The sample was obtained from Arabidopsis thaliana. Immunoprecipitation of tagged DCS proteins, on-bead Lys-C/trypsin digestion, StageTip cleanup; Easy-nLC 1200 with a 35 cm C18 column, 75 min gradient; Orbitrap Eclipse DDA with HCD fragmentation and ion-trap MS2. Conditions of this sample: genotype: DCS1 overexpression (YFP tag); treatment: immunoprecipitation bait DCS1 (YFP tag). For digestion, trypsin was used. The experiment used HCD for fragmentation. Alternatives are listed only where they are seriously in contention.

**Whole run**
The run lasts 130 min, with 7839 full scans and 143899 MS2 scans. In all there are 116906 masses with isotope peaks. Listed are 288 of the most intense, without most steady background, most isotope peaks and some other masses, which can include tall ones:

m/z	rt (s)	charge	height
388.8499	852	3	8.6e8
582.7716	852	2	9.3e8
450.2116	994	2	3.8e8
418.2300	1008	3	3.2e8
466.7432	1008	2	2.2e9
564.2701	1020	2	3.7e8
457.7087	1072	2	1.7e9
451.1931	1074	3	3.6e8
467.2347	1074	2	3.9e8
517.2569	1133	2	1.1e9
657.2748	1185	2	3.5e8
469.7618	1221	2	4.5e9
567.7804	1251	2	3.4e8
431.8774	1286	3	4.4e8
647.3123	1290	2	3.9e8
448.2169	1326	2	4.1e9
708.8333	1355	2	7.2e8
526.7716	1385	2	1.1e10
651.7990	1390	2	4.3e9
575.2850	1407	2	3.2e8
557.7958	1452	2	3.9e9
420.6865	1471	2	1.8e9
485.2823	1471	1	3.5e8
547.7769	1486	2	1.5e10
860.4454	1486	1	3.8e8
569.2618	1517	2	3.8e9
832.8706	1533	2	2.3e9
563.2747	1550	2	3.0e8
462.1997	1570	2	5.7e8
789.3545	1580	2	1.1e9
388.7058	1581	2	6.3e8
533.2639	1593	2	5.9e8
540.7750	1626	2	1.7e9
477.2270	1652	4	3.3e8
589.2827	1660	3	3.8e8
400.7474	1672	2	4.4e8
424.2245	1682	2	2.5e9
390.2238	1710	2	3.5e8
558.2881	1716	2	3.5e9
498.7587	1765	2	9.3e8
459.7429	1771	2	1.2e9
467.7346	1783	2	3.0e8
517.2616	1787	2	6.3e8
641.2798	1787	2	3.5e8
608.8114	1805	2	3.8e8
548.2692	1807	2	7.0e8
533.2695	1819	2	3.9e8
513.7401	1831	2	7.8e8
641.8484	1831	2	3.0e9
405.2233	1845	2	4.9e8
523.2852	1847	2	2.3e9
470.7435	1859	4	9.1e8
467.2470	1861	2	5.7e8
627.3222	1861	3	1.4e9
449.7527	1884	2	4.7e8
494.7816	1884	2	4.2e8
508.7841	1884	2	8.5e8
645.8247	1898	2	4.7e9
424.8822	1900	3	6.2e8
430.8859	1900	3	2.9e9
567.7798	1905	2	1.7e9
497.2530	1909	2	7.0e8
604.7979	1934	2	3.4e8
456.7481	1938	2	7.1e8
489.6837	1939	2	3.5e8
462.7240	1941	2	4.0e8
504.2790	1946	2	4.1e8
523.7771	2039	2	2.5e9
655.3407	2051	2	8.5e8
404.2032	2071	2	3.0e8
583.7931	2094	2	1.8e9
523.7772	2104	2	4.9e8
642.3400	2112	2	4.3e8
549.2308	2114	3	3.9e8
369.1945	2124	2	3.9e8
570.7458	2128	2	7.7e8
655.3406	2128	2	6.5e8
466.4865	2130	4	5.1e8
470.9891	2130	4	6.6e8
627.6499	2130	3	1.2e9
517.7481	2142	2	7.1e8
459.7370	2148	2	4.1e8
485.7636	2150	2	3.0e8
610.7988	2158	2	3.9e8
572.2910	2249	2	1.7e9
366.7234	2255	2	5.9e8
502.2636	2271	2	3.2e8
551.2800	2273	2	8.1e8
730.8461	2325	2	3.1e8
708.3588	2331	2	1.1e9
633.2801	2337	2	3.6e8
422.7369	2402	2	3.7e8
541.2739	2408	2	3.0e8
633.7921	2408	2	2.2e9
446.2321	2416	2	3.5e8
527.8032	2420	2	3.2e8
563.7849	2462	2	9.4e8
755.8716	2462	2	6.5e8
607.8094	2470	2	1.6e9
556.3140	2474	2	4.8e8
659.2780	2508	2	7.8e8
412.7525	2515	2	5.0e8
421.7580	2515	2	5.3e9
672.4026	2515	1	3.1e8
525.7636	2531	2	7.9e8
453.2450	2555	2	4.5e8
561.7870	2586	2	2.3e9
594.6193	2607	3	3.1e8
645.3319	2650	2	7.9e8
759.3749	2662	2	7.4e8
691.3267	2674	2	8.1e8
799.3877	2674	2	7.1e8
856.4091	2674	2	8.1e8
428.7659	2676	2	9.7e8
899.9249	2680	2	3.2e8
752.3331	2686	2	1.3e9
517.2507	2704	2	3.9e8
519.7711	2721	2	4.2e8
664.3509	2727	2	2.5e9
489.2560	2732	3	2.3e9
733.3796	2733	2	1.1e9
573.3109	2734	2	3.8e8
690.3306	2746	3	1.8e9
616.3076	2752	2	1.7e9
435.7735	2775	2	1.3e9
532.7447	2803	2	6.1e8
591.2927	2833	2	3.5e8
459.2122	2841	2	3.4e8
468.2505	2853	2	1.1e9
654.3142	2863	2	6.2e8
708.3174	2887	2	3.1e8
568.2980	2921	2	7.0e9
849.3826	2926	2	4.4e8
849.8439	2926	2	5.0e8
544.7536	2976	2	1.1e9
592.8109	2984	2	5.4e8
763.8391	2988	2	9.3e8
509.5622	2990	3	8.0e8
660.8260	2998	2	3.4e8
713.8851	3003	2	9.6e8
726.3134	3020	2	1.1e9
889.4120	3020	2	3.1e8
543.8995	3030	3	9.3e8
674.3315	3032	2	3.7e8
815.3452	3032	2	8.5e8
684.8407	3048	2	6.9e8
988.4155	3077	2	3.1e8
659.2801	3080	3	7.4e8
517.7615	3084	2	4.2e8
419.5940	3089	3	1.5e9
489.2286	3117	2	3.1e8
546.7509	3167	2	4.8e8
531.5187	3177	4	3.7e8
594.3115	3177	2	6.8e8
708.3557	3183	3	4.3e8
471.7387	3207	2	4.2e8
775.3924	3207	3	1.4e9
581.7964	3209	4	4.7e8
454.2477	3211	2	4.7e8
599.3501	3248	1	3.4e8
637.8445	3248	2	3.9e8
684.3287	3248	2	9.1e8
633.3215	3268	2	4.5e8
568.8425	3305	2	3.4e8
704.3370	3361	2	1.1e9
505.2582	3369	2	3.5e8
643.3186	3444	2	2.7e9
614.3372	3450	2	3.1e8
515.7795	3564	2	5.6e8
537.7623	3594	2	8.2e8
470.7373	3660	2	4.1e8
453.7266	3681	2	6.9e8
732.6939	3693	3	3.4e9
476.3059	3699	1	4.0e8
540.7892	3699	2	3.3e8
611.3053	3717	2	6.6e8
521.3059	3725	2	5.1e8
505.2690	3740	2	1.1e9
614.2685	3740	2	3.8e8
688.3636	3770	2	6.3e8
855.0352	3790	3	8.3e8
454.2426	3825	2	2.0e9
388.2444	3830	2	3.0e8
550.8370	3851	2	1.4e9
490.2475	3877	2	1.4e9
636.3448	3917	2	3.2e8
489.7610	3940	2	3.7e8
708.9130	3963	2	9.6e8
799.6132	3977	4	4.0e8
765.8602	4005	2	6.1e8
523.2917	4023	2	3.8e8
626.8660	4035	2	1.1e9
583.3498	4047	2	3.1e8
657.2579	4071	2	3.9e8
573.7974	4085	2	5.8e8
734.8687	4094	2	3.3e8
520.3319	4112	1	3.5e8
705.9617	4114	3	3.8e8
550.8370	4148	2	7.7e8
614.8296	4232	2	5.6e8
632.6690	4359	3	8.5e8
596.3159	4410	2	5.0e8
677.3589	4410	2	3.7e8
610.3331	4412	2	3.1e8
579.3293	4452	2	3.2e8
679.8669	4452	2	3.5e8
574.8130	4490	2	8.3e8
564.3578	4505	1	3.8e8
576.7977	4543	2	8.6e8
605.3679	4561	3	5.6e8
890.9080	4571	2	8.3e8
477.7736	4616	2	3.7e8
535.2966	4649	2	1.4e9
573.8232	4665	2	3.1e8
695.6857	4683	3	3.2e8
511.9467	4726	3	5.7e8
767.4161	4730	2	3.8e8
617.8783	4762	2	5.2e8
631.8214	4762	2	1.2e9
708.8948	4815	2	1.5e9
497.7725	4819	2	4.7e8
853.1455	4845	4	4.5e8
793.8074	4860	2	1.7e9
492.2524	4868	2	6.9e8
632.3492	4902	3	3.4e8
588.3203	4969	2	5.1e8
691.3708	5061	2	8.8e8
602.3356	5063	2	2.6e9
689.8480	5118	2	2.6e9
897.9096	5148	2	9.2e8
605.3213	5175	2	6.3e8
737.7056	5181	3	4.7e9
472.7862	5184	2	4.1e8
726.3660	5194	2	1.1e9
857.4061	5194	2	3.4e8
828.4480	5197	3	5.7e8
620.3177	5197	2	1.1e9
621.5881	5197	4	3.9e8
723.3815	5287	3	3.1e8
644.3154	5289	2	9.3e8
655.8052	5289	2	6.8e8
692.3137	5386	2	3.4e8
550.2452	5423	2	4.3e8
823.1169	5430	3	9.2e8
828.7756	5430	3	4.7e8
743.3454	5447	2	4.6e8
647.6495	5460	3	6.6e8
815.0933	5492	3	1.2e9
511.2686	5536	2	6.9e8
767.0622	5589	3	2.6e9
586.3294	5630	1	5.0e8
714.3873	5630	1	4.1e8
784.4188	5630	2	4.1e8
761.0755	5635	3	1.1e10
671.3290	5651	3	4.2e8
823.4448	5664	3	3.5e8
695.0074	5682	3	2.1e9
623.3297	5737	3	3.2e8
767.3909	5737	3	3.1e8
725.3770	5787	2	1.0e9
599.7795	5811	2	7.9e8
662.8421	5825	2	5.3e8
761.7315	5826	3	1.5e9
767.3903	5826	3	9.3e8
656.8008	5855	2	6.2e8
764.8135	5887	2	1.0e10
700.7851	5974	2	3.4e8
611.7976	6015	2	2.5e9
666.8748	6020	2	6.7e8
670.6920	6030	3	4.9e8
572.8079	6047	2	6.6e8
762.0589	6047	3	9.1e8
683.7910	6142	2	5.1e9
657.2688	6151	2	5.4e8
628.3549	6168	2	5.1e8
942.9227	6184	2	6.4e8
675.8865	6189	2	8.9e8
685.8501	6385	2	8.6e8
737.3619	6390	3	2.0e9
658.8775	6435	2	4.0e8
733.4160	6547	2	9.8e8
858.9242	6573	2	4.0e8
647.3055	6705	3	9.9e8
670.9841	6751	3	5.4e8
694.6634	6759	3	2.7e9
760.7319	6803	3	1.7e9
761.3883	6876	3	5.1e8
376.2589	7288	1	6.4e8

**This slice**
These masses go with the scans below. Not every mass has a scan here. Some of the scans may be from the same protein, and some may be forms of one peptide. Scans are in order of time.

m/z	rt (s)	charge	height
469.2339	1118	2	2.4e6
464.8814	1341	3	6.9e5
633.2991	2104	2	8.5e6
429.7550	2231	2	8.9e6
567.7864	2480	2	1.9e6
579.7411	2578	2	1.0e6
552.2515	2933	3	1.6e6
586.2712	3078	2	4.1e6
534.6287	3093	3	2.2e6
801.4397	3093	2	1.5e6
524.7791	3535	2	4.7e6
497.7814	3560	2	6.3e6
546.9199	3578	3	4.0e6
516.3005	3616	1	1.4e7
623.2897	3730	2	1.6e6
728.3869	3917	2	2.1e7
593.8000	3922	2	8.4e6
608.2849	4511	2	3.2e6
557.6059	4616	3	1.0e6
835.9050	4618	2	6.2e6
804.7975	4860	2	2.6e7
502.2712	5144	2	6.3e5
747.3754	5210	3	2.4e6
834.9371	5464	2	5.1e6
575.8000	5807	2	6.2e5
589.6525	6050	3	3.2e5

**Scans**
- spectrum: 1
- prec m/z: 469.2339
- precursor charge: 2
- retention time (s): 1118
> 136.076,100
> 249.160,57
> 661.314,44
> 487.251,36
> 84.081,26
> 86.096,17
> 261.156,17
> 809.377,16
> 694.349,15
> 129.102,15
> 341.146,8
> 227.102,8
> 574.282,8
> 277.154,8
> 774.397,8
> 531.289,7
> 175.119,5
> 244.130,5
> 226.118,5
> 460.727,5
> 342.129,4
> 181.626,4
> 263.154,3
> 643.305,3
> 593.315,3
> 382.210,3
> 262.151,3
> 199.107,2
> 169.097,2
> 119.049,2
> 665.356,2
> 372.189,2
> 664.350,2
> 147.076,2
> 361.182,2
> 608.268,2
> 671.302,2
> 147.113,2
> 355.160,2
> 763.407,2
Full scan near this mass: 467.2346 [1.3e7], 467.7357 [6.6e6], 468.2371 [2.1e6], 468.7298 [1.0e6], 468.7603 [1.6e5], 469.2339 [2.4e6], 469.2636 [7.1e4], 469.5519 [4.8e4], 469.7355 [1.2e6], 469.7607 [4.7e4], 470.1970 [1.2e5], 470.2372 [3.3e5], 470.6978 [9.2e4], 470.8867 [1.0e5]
What each peak is: y1 +K = 147.113; y2 +N = 261.156; y4 +PE = 487.251; y4++ = 244.130; y5 +S = 574.282; y6 +S = 661.314; y7 +L = 774.397; b2 +YL = 277.154; y1-H2O = 129.102; y3-H2O = 372.189; y6-H2O = 643.305; a2 = 249.160; internal PE-CO = 199.107; internal PE = 227.102; internal PEN = 341.146; imm. K-NH3 = 84.081; imm. L/I = 86.096; imm. Y = 136.076
ID: YLSSPENK (high)

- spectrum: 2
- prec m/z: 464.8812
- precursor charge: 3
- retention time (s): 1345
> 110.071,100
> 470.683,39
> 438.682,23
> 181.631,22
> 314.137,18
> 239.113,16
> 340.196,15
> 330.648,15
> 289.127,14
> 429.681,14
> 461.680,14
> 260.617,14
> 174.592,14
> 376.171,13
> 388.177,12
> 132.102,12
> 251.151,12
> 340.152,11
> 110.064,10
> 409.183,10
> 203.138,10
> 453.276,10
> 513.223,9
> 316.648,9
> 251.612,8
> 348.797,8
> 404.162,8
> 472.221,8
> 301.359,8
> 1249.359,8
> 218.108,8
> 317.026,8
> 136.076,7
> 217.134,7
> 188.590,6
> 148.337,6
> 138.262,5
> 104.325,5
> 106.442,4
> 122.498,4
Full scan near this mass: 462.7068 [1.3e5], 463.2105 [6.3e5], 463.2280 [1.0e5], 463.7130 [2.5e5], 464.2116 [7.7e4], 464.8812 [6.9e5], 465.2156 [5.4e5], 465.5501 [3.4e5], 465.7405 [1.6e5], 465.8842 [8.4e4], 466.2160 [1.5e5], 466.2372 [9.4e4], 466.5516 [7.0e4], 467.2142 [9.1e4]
What each peak is: y1 +L = 132.102; y2 +A = 203.138; y3 +H = 340.196; y4 +L = 453.276; b2 +HT = 239.113; b3 +H = 376.171; b3++ = 188.590; b5++ +SG = 260.617; b6++ +G = 289.127; b9++ +TM(+15.99)D = 470.683; b5-H2O++ = 251.612; b7-H2O++ = 330.648; b8-H2O++ = 404.162; b9-H2O++ = 461.680; internal LH = 251.151; imm. H = 110.071
ID: HTHSGGTM(+15.99)DLHAL (high)

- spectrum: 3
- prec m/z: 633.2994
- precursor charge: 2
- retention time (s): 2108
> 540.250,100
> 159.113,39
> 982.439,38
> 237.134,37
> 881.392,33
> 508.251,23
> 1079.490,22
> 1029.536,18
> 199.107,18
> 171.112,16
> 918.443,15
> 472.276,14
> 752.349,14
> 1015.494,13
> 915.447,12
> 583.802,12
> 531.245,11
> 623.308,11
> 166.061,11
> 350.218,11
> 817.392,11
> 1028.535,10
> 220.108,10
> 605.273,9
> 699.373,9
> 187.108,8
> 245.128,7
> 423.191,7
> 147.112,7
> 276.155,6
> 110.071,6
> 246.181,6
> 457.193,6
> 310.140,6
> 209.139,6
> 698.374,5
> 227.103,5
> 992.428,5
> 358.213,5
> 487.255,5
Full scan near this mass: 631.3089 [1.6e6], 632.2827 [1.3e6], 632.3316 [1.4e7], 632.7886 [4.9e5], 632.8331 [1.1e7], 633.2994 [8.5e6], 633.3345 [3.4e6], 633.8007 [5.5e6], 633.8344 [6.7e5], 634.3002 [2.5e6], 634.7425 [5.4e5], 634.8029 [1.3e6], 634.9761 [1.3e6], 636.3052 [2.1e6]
What each peak is: y1 +K = 147.112; y2 +E = 276.155; y3 +M(+15.99) = 423.191; y5 +SL = 623.308; y6 +E = 752.349; y7 +E = 881.392; y8 +T = 982.439; y9 +P = 1079.490; y9++ = 540.250; b2 +SV = 187.108; y4-CH4SO = 472.276; y7-CH4SO = 817.392; y8-CH4SO = 918.443; y9-CH4SO = 1015.494; y9-CH4SO++ = 508.251; y9-H2O++ = 531.245; a2 = 159.113; internal PT-CO = 171.112; internal PT = 199.107; internal PTEE = 457.193
ID: SVPTEESLM(+15.99)EK (high)

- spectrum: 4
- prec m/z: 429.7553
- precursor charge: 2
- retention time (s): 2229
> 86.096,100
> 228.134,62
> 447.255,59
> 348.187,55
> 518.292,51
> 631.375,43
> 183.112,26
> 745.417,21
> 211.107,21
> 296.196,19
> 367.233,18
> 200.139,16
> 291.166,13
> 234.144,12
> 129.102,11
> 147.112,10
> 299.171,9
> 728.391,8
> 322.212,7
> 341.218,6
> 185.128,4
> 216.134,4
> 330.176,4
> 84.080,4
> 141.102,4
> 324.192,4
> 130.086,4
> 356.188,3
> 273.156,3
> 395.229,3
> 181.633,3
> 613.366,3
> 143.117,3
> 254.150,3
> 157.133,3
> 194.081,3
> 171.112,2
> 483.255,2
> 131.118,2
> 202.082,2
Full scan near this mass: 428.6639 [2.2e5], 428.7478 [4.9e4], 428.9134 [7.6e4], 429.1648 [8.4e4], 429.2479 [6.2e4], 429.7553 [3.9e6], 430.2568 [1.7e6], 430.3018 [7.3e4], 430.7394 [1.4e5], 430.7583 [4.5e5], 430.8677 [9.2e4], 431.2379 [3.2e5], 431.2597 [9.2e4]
What each peak is: y1 +K = 147.112; y2 +S = 234.144; y3 +G = 291.166; y4 +G = 348.187; y5 +V = 447.255; y6 +A = 518.292; y7 +L = 631.375; y8 +N = 745.417; b2 +LN = 228.134; b3 +L = 341.218; y1-H2O = 129.102; y1-NH3 = 130.086; y2-H2O = 216.134; y3-H2O = 273.156; y4-H2O = 330.176; y7-H2O = 613.366; y8-NH3 = 728.391; b2-NH3 = 211.107; b3-NH3 = 324.192; b4-NH3 = 395.229; a2 = 200.139; internal AV-CO = 143.117; internal LA-CO = 157.133; internal AV = 171.112; internal LA = 185.128; internal GGS = 202.082; internal NLA = 299.171; imm. K-NH3 = 84.080; imm. L/I = 86.096
ID: LNLAVGGSK (high)

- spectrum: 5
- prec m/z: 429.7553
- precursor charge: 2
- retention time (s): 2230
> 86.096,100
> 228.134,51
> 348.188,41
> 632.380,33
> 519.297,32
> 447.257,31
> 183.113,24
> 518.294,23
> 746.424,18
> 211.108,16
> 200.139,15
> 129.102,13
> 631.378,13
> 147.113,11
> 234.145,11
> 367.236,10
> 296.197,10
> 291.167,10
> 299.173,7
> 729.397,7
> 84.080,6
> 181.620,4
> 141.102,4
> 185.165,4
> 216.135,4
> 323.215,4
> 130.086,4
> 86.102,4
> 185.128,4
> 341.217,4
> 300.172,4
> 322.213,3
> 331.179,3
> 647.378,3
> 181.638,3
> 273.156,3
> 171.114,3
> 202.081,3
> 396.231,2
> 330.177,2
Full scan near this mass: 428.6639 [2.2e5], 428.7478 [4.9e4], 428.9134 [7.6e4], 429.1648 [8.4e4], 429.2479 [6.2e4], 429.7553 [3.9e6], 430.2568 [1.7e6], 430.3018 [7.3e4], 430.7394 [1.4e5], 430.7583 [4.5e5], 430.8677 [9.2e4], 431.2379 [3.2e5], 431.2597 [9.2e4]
The same precursor as scan 4 and at about the same time. Shared peaks include scan 4's b3, y1, y2, y3, y4, y5, y6 and y7.
What each peak is: y1 +K = 147.113; y2 +S = 234.145; y3 +G = 291.167; y4 +G = 348.188; y5 +V = 447.257; y6 +A = 518.294; y7 +L = 631.378; b2 +LN = 228.134; b3 +L = 341.217; y1-H2O = 129.102; y1-NH3 = 130.086; y2-H2O = 216.135; y3-H2O = 273.156; y4-H2O = 330.177; b2-NH3 = 211.108; a2 = 200.139; internal AV = 171.114; internal LA = 185.128; internal GGS = 202.081; internal NLA = 299.173; imm. K-NH3 = 84.080; imm. L/I = 86.096
ID: LNLAVGGSK (high)

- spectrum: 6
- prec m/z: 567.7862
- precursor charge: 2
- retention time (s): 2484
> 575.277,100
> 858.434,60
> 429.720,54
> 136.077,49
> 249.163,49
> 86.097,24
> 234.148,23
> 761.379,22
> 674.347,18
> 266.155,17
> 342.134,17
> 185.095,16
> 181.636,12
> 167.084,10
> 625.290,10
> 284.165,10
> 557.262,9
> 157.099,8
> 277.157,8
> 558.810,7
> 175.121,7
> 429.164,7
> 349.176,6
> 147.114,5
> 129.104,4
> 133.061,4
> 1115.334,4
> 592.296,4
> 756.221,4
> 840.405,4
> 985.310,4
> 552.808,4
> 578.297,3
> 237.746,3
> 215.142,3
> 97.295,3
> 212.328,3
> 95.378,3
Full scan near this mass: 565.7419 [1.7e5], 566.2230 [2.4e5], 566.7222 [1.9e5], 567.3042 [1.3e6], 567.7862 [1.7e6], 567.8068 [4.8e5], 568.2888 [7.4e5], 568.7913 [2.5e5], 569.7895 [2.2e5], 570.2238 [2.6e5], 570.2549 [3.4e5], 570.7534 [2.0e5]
What each peak is: y1 +K = 147.114; y2 +S = 234.148; y3 +D = 349.176; y5 +PE = 575.277; y6 +V = 674.347; y7 +S = 761.379; y8 +P = 858.434; y8++ = 429.720; b2 +LY = 277.157; y1-H2O = 129.104; y5-H2O = 557.262; a2 = 249.163; internal PS-CO = 157.099; internal PS-H2O = 167.084; internal PS = 185.095; internal PSV-H2O = 266.155; internal PSV = 284.165; internal PED = 342.134; internal PSVPED = 625.290; imm. L/I = 86.097; imm. Y = 136.077
ID: LYPSVPEDSK (high)

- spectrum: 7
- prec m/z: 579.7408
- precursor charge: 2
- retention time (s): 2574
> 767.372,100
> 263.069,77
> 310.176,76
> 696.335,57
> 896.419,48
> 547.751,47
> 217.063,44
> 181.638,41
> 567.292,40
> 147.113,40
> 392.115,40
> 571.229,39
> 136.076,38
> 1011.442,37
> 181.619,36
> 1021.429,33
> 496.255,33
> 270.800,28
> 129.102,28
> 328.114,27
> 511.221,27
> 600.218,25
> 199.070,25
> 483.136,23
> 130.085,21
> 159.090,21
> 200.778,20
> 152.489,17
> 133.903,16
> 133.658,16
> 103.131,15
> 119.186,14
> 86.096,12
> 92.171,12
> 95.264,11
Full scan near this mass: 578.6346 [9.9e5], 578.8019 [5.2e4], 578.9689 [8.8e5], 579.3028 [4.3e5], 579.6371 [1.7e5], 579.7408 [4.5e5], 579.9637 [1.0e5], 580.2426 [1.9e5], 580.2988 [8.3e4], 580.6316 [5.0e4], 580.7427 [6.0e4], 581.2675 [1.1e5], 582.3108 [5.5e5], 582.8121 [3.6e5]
What each peak is: y1 +K = 147.113; y2 +Y = 310.176; y3 +W = 496.255; y4 +A = 567.292; y5 +E = 696.335; y6 +A = 767.372; y7 +E = 896.419; y8 +D = 1011.442; b2 +M(+15.99)D = 263.069; b3 +E = 392.115; y1-H2O = 129.102; y1-NH3 = 130.085; b2-CH4SO = 199.070; b3-CH4SO = 328.114; precursor-NH3++ = 571.229; imm. Y = 136.076; imm. W = 159.090
ID: M(+15.99)DEAEAWYK (high)

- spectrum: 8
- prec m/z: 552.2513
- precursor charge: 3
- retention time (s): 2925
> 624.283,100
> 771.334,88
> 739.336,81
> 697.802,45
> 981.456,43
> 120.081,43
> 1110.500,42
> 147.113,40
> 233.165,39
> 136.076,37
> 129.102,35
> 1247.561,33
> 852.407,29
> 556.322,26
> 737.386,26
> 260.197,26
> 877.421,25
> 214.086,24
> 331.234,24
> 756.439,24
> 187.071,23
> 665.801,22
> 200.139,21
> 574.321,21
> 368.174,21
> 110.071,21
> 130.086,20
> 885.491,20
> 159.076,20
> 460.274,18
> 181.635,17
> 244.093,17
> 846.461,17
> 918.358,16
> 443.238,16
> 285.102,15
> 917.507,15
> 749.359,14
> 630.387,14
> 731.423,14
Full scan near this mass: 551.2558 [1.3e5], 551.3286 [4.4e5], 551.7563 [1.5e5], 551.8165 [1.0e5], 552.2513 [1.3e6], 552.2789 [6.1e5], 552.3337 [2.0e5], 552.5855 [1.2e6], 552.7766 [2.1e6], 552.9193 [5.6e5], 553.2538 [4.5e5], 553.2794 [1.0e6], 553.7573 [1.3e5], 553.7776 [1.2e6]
What each peak is: y1 +K = 147.113; y2 +L = 260.197; y3 +A = 331.234; y4 +E = 460.274; y5 +N = 574.321; y6 +Y = 737.386; y7 +D = 852.407; y8 +E = 981.456; y9 +E = 1110.500; y10 +H = 1247.561; y10++ = 624.283; y11++ +M(+15.99) = 697.802; y12++ +F = 771.334; b7 = 918.358; y1-H2O = 129.102; y1-NH3 = 130.086; y11-CH4SO++ = 665.801; y12-CH4SO++ = 739.336; a2 = 233.165; internal NE = 244.093; internal M(+15.99)H = 285.102; imm. H = 110.071; imm. F = 120.081; imm. Y = 136.076
ID: IFM(+15.99)HEEDYNEALK (high)

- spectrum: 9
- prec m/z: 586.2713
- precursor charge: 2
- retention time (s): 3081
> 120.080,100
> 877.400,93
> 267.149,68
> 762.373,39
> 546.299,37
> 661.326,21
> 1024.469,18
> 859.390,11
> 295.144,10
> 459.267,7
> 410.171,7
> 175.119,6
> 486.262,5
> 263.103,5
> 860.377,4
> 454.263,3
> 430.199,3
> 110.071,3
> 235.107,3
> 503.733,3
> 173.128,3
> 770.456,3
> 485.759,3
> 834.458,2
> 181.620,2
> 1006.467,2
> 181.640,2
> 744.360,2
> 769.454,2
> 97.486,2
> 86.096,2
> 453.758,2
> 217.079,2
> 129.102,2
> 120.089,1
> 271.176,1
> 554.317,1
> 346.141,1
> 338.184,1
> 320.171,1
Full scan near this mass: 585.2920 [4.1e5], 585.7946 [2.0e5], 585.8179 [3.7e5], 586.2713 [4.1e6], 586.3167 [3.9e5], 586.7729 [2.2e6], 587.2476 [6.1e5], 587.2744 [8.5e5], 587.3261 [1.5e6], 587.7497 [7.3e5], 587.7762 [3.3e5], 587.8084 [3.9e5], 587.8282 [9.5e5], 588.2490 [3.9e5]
What each peak is: y1 +R = 175.119; y4 +GNI = 459.267; y5 +S = 546.299; y6 +D = 661.326; y7 +T = 762.373; y8 +D = 877.400; y9 +F = 1024.469; b2 +FF = 295.144; b3 +D = 410.171; y2-NH3 = 271.176; y7-H2O = 744.360; y8-H2O = 859.390; y8-NH3 = 860.377; y8-H2O++ = 430.199; y9-H2O = 1006.467; y9-H2O++ = 503.733; a2 = 267.149; internal FD-CO = 235.107; internal FD = 263.103; imm. L/I = 86.096; imm. F = 120.080
ID: FFDTDSGNIR (high)

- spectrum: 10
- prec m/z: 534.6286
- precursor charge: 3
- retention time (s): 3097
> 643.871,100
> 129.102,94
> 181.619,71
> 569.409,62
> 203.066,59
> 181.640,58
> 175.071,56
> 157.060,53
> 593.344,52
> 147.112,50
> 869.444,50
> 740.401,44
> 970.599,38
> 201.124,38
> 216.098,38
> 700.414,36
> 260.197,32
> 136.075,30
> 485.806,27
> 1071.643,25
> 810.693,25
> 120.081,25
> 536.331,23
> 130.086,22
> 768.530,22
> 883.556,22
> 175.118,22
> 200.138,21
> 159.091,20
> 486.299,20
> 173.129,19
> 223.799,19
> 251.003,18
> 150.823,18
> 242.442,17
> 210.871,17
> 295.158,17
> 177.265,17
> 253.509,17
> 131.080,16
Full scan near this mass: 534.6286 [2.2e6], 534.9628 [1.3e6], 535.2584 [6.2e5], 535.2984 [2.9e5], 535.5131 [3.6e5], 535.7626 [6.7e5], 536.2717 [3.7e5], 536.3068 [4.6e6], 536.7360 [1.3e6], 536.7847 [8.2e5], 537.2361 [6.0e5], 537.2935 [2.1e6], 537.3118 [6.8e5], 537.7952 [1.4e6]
What each peak is: y1 +K = 147.112; y2 +L = 260.197; y5 +PLV = 569.409; y7 +AK = 768.530; y8 +D = 883.556; y9 +S = 970.599; y9++ = 485.806; y10 +T = 1071.643; y10++ = 536.331; y11++ +N = 593.344; y12++ +T = 643.871; y13++ +I = 700.414; b2 +SD = 203.066; y1-H2O = 129.102; y1-NH3 = 130.086; a2 = 175.071; internal TN = 216.098
ID: SDITNTSDAKPLVLK (high)

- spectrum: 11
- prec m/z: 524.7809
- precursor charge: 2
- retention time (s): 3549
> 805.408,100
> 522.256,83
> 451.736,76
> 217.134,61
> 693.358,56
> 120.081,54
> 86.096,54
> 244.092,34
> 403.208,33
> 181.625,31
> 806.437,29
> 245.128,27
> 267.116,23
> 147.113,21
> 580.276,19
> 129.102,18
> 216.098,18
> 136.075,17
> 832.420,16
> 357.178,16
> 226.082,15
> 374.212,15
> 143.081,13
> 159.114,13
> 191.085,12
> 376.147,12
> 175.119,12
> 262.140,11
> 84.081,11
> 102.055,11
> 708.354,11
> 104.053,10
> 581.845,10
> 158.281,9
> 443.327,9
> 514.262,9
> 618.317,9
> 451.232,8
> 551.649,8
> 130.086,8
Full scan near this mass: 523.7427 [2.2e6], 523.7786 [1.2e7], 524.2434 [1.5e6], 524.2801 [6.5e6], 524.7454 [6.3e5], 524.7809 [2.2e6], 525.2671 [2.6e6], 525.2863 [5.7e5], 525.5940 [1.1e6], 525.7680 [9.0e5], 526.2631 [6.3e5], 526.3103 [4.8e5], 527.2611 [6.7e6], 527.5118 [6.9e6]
What each peak is: -
ID: not identified

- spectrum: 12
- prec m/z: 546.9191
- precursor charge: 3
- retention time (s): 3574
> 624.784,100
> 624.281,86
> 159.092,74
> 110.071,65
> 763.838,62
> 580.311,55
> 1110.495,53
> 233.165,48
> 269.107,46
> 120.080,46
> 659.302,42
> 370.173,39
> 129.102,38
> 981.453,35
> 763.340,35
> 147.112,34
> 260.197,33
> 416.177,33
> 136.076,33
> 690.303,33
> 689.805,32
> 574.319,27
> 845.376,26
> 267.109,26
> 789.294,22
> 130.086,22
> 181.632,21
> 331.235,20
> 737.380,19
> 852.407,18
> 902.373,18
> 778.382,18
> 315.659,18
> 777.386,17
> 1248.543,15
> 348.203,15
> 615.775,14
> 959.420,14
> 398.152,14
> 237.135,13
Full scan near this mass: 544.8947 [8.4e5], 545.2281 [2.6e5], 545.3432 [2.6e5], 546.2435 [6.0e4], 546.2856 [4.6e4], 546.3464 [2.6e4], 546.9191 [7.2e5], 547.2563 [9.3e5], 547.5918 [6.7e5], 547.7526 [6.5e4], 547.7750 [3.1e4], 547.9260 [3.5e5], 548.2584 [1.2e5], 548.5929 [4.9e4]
Compared with scan 8, this peptide measures about 16.00 Da lighter. Recurring here: scan 8's y2, y3, y5, y6, y7, y8, y9 and y10++. Shifted by that mass, divided by the ion's charge: that scan's b7 to 902.373, y11++ to 689.805, y12++ to 763.340.
What each peak is: y1 +K = 147.112; y2 +L = 260.197; y3 +A = 331.235; y5 +NE = 574.319; y6 +Y = 737.380; y7 +D = 852.407; y8 +E = 981.453; y9 +E = 1110.495; y10++ +H = 624.281; y11++ +M = 689.805; y12++ +F = 763.340; b7 = 902.373; y1-H2O = 129.102; y1-NH3 = 130.086; y10-NH3++ = 615.775; a2 = 233.165; internal HE = 267.109; internal MH = 269.107; internal MHE = 398.152; internal FMH = 416.177; imm. H = 110.071; imm. F = 120.080; imm. Y = 136.076; y10++ iso1 = 624.784; y11++ iso1 = 690.303; y12++ iso1 = 763.838
ID: IFMHEEDYNEALK (high)

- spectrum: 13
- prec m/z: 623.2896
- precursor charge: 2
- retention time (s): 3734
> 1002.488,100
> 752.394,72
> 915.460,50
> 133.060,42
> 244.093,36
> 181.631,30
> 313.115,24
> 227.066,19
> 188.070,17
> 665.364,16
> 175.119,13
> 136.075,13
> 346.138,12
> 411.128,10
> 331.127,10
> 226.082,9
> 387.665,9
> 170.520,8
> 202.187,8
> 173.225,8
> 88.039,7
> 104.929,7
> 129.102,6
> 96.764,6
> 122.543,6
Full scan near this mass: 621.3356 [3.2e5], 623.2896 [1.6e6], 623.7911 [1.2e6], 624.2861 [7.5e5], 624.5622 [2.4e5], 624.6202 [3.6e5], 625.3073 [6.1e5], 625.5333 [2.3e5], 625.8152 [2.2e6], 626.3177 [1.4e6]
What each peak is: y1 +R = 175.119; y5 = 665.364; y6 +S = 752.394; y7 +Y = 915.460; y8 +S = 1002.488; b2 +DQ = 244.093; b3 +S = 331.127; b2-H2O = 226.082; b2-NH3 = 227.066; b3-H2O = 313.115; a1 = 88.039; imm. Y = 136.075
ID: DQSYSETFLR (high)

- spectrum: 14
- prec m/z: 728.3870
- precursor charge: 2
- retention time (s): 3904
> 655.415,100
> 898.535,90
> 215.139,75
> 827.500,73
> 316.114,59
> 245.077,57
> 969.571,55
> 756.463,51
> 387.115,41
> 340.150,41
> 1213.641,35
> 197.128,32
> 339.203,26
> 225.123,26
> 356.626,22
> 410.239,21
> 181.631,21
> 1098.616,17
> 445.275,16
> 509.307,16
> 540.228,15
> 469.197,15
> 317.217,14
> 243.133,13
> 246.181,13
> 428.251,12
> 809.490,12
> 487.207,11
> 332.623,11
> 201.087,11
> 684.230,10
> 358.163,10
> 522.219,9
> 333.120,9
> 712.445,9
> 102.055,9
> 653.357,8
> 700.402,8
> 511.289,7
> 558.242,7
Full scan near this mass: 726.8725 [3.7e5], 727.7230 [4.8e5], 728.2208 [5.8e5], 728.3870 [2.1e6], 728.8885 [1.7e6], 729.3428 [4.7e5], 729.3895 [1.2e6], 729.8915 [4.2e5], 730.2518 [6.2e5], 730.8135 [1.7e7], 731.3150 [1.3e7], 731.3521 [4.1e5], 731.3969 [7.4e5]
What each peak is: y2 +VK = 246.181; y3 +A = 317.217; y4 +Q = 445.275; y6 +PL = 655.415; y7 +T = 756.463; y8 +A = 827.500; y9 +A = 898.535; y10 +A = 969.571; y11 +E = 1098.616; y12 +D = 1213.641; b2 +EI = 243.133; b3 +D = 358.163; b4 +E = 487.207; b5 +A = 558.242; y4-NH3 = 428.251; y8-H2O = 809.490; b2-H2O = 225.123; b3-H2O = 340.150; b4-H2O = 469.197; b5-H2O = 540.228; a1 = 102.055; a2 = 215.139; internal EA = 201.087; internal DE = 245.077; internal DEA = 316.114; internal PLQ = 339.203; internal PLQA = 410.239; internal PLQAV = 509.307
ID: EIDEAAATPLQAVK (high)

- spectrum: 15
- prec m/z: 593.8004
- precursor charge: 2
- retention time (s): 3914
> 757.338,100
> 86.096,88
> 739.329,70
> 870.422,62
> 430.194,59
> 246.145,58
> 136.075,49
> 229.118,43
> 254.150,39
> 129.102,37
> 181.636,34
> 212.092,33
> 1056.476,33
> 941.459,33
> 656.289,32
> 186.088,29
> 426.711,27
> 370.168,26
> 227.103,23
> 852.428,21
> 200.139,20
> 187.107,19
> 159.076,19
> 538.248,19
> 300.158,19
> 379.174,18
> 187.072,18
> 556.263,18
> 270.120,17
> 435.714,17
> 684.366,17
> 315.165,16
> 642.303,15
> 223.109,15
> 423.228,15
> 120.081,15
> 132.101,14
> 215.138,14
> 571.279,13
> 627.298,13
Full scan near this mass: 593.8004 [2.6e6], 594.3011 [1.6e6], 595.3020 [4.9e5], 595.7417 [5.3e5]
What each peak is: y1 +L = 132.101; y2 +N = 246.145; b2 +DA = 187.072; b3 +K = 315.165; b4 +D = 430.194; b6 +PE = 656.289; b7 +T = 757.338; b7++ = 379.174; b8 +L = 870.422; b8++ = 435.714; b9 +A = 941.459; y2-NH3 = 229.118; y3-NH3 = 300.158; b7-H2O = 739.329; b7-H2O++ = 370.168; b8-H2O++ = 426.711; a2 = 159.076; internal AN = 186.088; internal AK = 200.139; internal TL = 215.138; internal PE = 227.103; imm. L/I = 86.096
ID: DAKDPETLANL (high)

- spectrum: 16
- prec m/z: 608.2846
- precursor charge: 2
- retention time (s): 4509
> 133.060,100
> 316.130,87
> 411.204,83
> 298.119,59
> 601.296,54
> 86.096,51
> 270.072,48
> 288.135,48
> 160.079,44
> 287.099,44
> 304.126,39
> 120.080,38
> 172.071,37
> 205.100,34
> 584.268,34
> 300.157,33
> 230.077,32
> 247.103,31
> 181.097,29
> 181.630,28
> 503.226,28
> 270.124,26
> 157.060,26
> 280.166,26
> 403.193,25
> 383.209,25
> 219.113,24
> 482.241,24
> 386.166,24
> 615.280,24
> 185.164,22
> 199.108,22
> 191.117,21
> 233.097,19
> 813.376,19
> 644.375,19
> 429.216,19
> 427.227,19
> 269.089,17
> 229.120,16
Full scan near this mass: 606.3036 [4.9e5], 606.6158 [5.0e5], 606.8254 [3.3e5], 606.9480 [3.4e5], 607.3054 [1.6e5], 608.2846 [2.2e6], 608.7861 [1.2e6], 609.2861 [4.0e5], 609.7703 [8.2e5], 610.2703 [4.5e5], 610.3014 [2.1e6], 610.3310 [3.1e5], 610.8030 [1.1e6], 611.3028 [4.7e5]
What each peak is: y1 +N = 133.060; y2 +N = 247.103; y3 +G = 304.126; y4 +V = 403.193; y6 +PT = 601.296; b2 +EW = 316.130; b3 +L = 429.216; b5 +AD = 615.280; b7 +PT = 813.376; y2-NH3 = 230.077; y3-NH3 = 287.099; y4-NH3 = 386.166; y6-NH3 = 584.268; b2-H2O = 298.119; b3-H2O = 411.204; b4-H2O = 482.241; a2 = 288.135; internal GN = 172.071; internal PT-H2O = 181.097; internal PT = 199.108; internal LAD = 300.157; imm. L/I = 86.096
ID: EWLADPTVGNN (high)

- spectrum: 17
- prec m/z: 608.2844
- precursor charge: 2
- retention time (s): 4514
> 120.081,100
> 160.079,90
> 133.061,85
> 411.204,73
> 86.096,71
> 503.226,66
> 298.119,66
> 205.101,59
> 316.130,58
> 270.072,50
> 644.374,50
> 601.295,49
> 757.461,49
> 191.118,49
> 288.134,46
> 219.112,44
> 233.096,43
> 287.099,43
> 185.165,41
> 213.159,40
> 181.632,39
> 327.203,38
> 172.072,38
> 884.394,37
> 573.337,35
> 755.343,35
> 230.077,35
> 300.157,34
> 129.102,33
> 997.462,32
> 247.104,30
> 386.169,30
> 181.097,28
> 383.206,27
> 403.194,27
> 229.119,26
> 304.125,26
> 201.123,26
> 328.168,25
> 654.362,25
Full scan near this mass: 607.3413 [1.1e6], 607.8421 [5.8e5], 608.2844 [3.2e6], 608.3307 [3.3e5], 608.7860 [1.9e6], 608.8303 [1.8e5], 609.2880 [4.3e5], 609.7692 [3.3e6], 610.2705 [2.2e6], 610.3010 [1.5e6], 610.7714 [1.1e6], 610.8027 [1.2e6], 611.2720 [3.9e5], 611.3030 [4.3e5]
Same precursor as scan 16 and at about the same time. Shared peaks include scan 16's b2, y1, y2, y3, y4 and y6.
What each peak is: y1 +N = 133.061; y2 +N = 247.104; y3 +G = 304.125; y4 +V = 403.194; y6 +PT = 601.295; b2 +EW = 316.130; y2-NH3 = 230.077; y3-NH3 = 287.099; y4-NH3 = 386.169; b2-H2O = 298.119; b3-H2O = 411.204; a2 = 288.134; internal LAD = 300.157; imm. L/I = 86.096
ID: EWLADPTVGNN (high)

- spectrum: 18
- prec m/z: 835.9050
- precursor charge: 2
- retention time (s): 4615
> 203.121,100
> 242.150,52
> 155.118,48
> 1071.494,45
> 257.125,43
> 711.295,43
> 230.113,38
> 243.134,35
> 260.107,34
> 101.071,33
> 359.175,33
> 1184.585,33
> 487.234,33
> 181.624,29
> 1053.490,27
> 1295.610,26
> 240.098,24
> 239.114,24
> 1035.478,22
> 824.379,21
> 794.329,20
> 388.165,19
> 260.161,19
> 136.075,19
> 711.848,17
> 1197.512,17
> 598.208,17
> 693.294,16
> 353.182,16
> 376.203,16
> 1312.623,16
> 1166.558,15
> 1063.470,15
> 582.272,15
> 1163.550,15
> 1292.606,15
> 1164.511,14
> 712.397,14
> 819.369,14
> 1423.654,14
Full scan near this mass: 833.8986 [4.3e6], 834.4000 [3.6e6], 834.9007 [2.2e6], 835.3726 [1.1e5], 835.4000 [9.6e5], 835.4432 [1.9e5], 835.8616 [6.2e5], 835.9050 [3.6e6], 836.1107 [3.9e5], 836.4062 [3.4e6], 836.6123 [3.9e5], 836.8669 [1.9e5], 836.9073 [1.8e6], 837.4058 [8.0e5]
What each peak is: y2 +QL = 260.161; y6 = 712.397; y9 +DED = 1071.494; y10 +I = 1184.585; y11 +Q = 1312.623; b3 +VMQ = 359.175; b4 +Q = 487.234; b10 = 1197.512; y2-H2O = 242.150; y2-NH3 = 243.134; y9-H2O = 1053.490; y10-H2O = 1166.558; y11-NH3 = 1295.610; y12-NH3 = 1423.654; y12-H2O++ = 711.848; b11-H2O = 1292.606; a2 = 203.121; internal TQ = 230.113; internal HT = 239.114; internal QQ = 257.125; internal MQ = 260.107; internal MQQ = 388.165; imm. Q = 101.071
ID: VMQQIDEDHTLTQL (fairly high)

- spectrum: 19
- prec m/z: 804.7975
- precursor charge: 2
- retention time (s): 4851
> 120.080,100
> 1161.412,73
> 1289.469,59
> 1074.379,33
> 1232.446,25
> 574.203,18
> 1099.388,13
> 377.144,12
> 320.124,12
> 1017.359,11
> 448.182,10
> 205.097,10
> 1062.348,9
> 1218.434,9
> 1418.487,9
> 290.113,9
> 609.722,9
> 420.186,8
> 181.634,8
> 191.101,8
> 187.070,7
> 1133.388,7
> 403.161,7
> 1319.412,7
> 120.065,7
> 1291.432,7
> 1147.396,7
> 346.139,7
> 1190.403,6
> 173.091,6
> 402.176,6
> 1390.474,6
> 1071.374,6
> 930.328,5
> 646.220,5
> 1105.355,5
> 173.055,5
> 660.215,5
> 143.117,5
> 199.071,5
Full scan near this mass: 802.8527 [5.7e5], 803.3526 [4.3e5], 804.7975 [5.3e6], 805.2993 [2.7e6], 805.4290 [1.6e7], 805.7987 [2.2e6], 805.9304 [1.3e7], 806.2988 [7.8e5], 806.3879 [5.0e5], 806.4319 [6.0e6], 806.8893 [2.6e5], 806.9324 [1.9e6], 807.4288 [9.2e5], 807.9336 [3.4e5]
What each peak is: -
ID: no reliable match

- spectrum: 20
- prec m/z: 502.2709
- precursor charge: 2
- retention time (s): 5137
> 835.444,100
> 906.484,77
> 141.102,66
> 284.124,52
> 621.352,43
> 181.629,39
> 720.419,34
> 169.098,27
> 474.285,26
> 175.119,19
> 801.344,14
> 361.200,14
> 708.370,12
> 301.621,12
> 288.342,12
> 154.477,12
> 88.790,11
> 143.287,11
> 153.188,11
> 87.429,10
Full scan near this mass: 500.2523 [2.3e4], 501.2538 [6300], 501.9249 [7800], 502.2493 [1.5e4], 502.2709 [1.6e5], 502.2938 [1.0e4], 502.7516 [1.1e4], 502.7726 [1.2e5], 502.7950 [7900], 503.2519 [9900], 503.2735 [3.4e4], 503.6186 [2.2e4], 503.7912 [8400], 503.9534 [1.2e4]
What each peak is: y1 +R = 175.119; y2 +W = 361.200; y3 +L = 474.285; y4 +F = 621.352; y5 +V = 720.419; y6 +D = 835.444; y7 +A = 906.484; b2 +PA = 169.098; b3 +D = 284.124; a2 = 141.102
ID: PADVFLWR (high)

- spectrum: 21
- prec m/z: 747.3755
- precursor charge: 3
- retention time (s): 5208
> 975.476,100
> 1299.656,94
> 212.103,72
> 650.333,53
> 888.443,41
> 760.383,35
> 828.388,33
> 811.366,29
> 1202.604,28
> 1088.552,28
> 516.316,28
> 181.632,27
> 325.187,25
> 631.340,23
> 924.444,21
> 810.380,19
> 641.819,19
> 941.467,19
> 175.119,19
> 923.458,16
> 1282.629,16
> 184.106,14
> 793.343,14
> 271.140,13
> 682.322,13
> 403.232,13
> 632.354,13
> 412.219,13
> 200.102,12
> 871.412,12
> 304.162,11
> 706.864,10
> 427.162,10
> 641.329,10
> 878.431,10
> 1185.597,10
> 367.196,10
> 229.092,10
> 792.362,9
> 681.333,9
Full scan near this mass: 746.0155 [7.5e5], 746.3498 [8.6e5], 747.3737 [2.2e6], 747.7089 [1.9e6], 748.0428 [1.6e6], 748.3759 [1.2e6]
What each peak is: y1 +R = 175.119; y2 +E = 304.162; y3 +V = 403.232; y4 +I = 516.316; y5 +D = 631.340; y6 +E = 760.383; y7 +Q = 888.443; y8 +S = 975.476; y9 +L = 1088.552; y10 +N = 1202.604; y11 +P = 1299.656; y11++ = 650.333; y12++ +I = 706.864; b2 +QA = 200.102; b3 +A = 271.140; b8 = 828.388; b9 +I = 941.467; y7-NH3 = 871.412; y11-NH3 = 1282.629; y11-H2O++ = 641.329; y11-NH3++ = 641.819; b4-NH3 = 367.196; b7-H2O = 681.333; b7-NH3 = 682.322; b8-H2O = 810.380; b8-NH3 = 811.366; b9-H2O = 923.458; b9-NH3 = 924.444; internal PN-CO = 184.106; internal PN = 212.103; internal NN = 229.092; internal IPN = 325.187; internal PNLS = 412.219
ID: QAAINNSEIPNLSQEDIVER (high)

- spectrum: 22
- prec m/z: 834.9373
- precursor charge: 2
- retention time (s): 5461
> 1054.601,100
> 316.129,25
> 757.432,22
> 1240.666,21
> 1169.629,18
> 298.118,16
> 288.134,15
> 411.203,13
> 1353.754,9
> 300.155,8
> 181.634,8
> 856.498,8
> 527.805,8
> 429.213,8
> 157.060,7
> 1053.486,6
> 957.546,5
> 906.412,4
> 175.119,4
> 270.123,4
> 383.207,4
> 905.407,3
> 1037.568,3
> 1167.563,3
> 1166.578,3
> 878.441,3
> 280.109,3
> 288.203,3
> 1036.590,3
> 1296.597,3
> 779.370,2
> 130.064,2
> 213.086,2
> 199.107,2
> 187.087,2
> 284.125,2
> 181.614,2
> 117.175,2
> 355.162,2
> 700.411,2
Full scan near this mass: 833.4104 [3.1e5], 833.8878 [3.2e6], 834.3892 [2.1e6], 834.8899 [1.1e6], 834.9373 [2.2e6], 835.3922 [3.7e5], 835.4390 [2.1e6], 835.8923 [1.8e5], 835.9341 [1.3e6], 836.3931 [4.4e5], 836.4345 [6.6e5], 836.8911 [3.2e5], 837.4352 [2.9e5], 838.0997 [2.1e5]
Against scan 16, the neutral mass is about 453.31 Da heavier. Shared peaks include scan 16's b2 and b3. Moved by the same mass: that scan's y2 to 700.411 (y6 here), y3 to 757.432 (y7 here), y4 to 856.498 (y8 here), y6 to 1054.601 (y10 here).
What each peak is: y1 +R = 175.119; y2 +I = 288.203; y6 = 700.411; y7 +G = 757.432; y8 +V = 856.498; y9 +T = 957.546; y10 +P = 1054.601; y10++ = 527.805; y11 +D = 1169.629; y12 +A = 1240.666; y13 +L = 1353.754; b2 +EW = 316.129; b3 +L = 429.213; y10-H2O = 1036.590; y10-NH3 = 1037.568; b2-H2O = 298.118; b3-H2O = 411.203; a2 = 288.134; internal PT = 199.107; internal DP = 213.086; internal ADP = 284.125; internal LAD = 300.155
ID: EWLADPTVGNNAIIR (high)

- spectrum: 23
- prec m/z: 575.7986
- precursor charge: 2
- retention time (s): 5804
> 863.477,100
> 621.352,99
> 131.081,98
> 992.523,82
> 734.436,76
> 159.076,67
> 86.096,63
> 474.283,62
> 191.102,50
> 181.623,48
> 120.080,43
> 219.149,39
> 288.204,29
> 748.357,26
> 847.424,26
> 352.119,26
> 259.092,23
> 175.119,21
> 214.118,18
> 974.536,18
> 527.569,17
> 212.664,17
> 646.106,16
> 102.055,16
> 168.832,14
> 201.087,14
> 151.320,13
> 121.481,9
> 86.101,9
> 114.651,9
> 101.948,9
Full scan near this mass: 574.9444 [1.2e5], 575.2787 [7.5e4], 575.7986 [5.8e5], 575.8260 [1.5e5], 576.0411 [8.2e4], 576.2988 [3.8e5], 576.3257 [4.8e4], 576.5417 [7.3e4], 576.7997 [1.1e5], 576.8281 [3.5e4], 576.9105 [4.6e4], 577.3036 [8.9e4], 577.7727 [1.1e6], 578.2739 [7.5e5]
What each peak is: y1 +R = 175.119; y2 +L = 288.204; y3 +W = 474.283; y4 +F = 621.352; y5 +L = 734.436; y6 +E = 863.477; y7 +E = 992.523; b2 +SA = 159.076; a2 = 131.081; internal AE = 201.087; internal EE = 259.092; imm. L/I = 86.096; imm. E = 102.055; imm. F = 120.080
ID: SAEELFWLR (high)

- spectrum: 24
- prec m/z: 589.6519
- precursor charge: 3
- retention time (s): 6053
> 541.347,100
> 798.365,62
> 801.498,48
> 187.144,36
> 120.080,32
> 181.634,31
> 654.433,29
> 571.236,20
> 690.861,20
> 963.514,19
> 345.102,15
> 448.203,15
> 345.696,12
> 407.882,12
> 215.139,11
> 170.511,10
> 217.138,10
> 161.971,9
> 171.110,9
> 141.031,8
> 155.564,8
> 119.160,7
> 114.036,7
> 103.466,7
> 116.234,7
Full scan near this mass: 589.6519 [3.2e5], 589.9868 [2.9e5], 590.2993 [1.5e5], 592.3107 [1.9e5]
What each peak is: y5 = 541.347; y6 +I = 654.433; y7 +F = 801.498; b5 = 571.236; b7 +IN = 798.365; imm. F = 120.080
ID: TPQEDINPAFIGLVPR (fairly high)

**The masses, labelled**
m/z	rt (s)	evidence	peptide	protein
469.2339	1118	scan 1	YLSSPENK	At1g30630
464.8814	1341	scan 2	HTHSGGTM(+15.99)DLHAL	At1g30630
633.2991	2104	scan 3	SVPTEESLM(+15.99)EK	RTNLB5
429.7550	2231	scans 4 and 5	LNLAVGGSK	At1g30630 (or a close relative)
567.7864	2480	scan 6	LYPSVPEDSK	CYP86A2 (or a close relative)
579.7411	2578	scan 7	M(+15.99)DEAEAWYK	At1g55890
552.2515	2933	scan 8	IFM(+15.99)HEEDYNEALK	At1g30630
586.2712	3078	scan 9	FFDTDSGNIR	ABCB25
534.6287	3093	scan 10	SDITNTSDAKPLVLK	ABCB25
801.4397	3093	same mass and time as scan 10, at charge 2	SDITNTSDAKPLVLK	ABCB25
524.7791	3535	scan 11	unknown	-
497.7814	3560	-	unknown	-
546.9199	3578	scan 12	IFMHEEDYNEALK	At1g30630
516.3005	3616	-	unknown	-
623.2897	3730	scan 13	DQSYSETFLR	CYP86A2
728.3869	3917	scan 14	EIDEAAATPLQAVK	At1g30630
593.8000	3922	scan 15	DAKDPETLANL	At1g30630 (or a close relative)
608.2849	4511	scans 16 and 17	EWLADPTVGNN	At1g30630
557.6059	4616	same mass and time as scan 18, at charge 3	VMQQIDEDHTLTQL	At1g30630 (or a close relative)
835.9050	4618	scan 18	VMQQIDEDHTLTQL	At1g30630 (or a close relative)
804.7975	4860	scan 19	unknown	-
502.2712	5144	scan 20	PADVFLWR	RTNLB5 (or a close relative)
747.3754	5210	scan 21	QAAINNSEIPNLSQEDIVER	At1g30630
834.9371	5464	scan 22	EWLADPTVGNNAIIR	At1g30630
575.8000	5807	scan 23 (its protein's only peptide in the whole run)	SAEELFWLR	ABC1 atypical kinase-like domain-containing protein (A0A654F063) (rests on one peptide)
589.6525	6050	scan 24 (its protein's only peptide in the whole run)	TPQEDINPAFIGLVPR	hypothetical protein (A0A7G2FBZ1) (rests on one peptide)

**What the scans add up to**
- Scans 1, 2, 4, 5, 8, 12, 14, 15, 16, 17, 18, 21 and 22: 10 peptides of Coatomer subunit epsilon-1 (At1g30630, Q9SA78). These scans cover residues 23-42, 62-75, 80-87, 96-110, 116-141, 161-174, 179-187 and 236-246 of its 292 residues. 3 of the peptides could also come from a close relative.
- Scans 3 and 20: 2 peptides of Reticulon-like protein B5 (RTNLB5, O82352). These scans cover residues 8-18 and 68-75 of its 255 residues. 1 of the peptides could also come from a close relative.
- Scans 6 and 13: 2 peptides of Cytochrome P450 86A2 (CYP86A2, O23066). These scans cover residues 289-298 and 378-387 of its 553 residues. 1 of the peptides could also come from a close relative.
- Scans 9 and 10: 2 peptides of ABC transporter B family member 25, mitochondrial (ABCB25, Q9LVM1). These scans cover residues 461-475 and 528-537 of its 728 residues.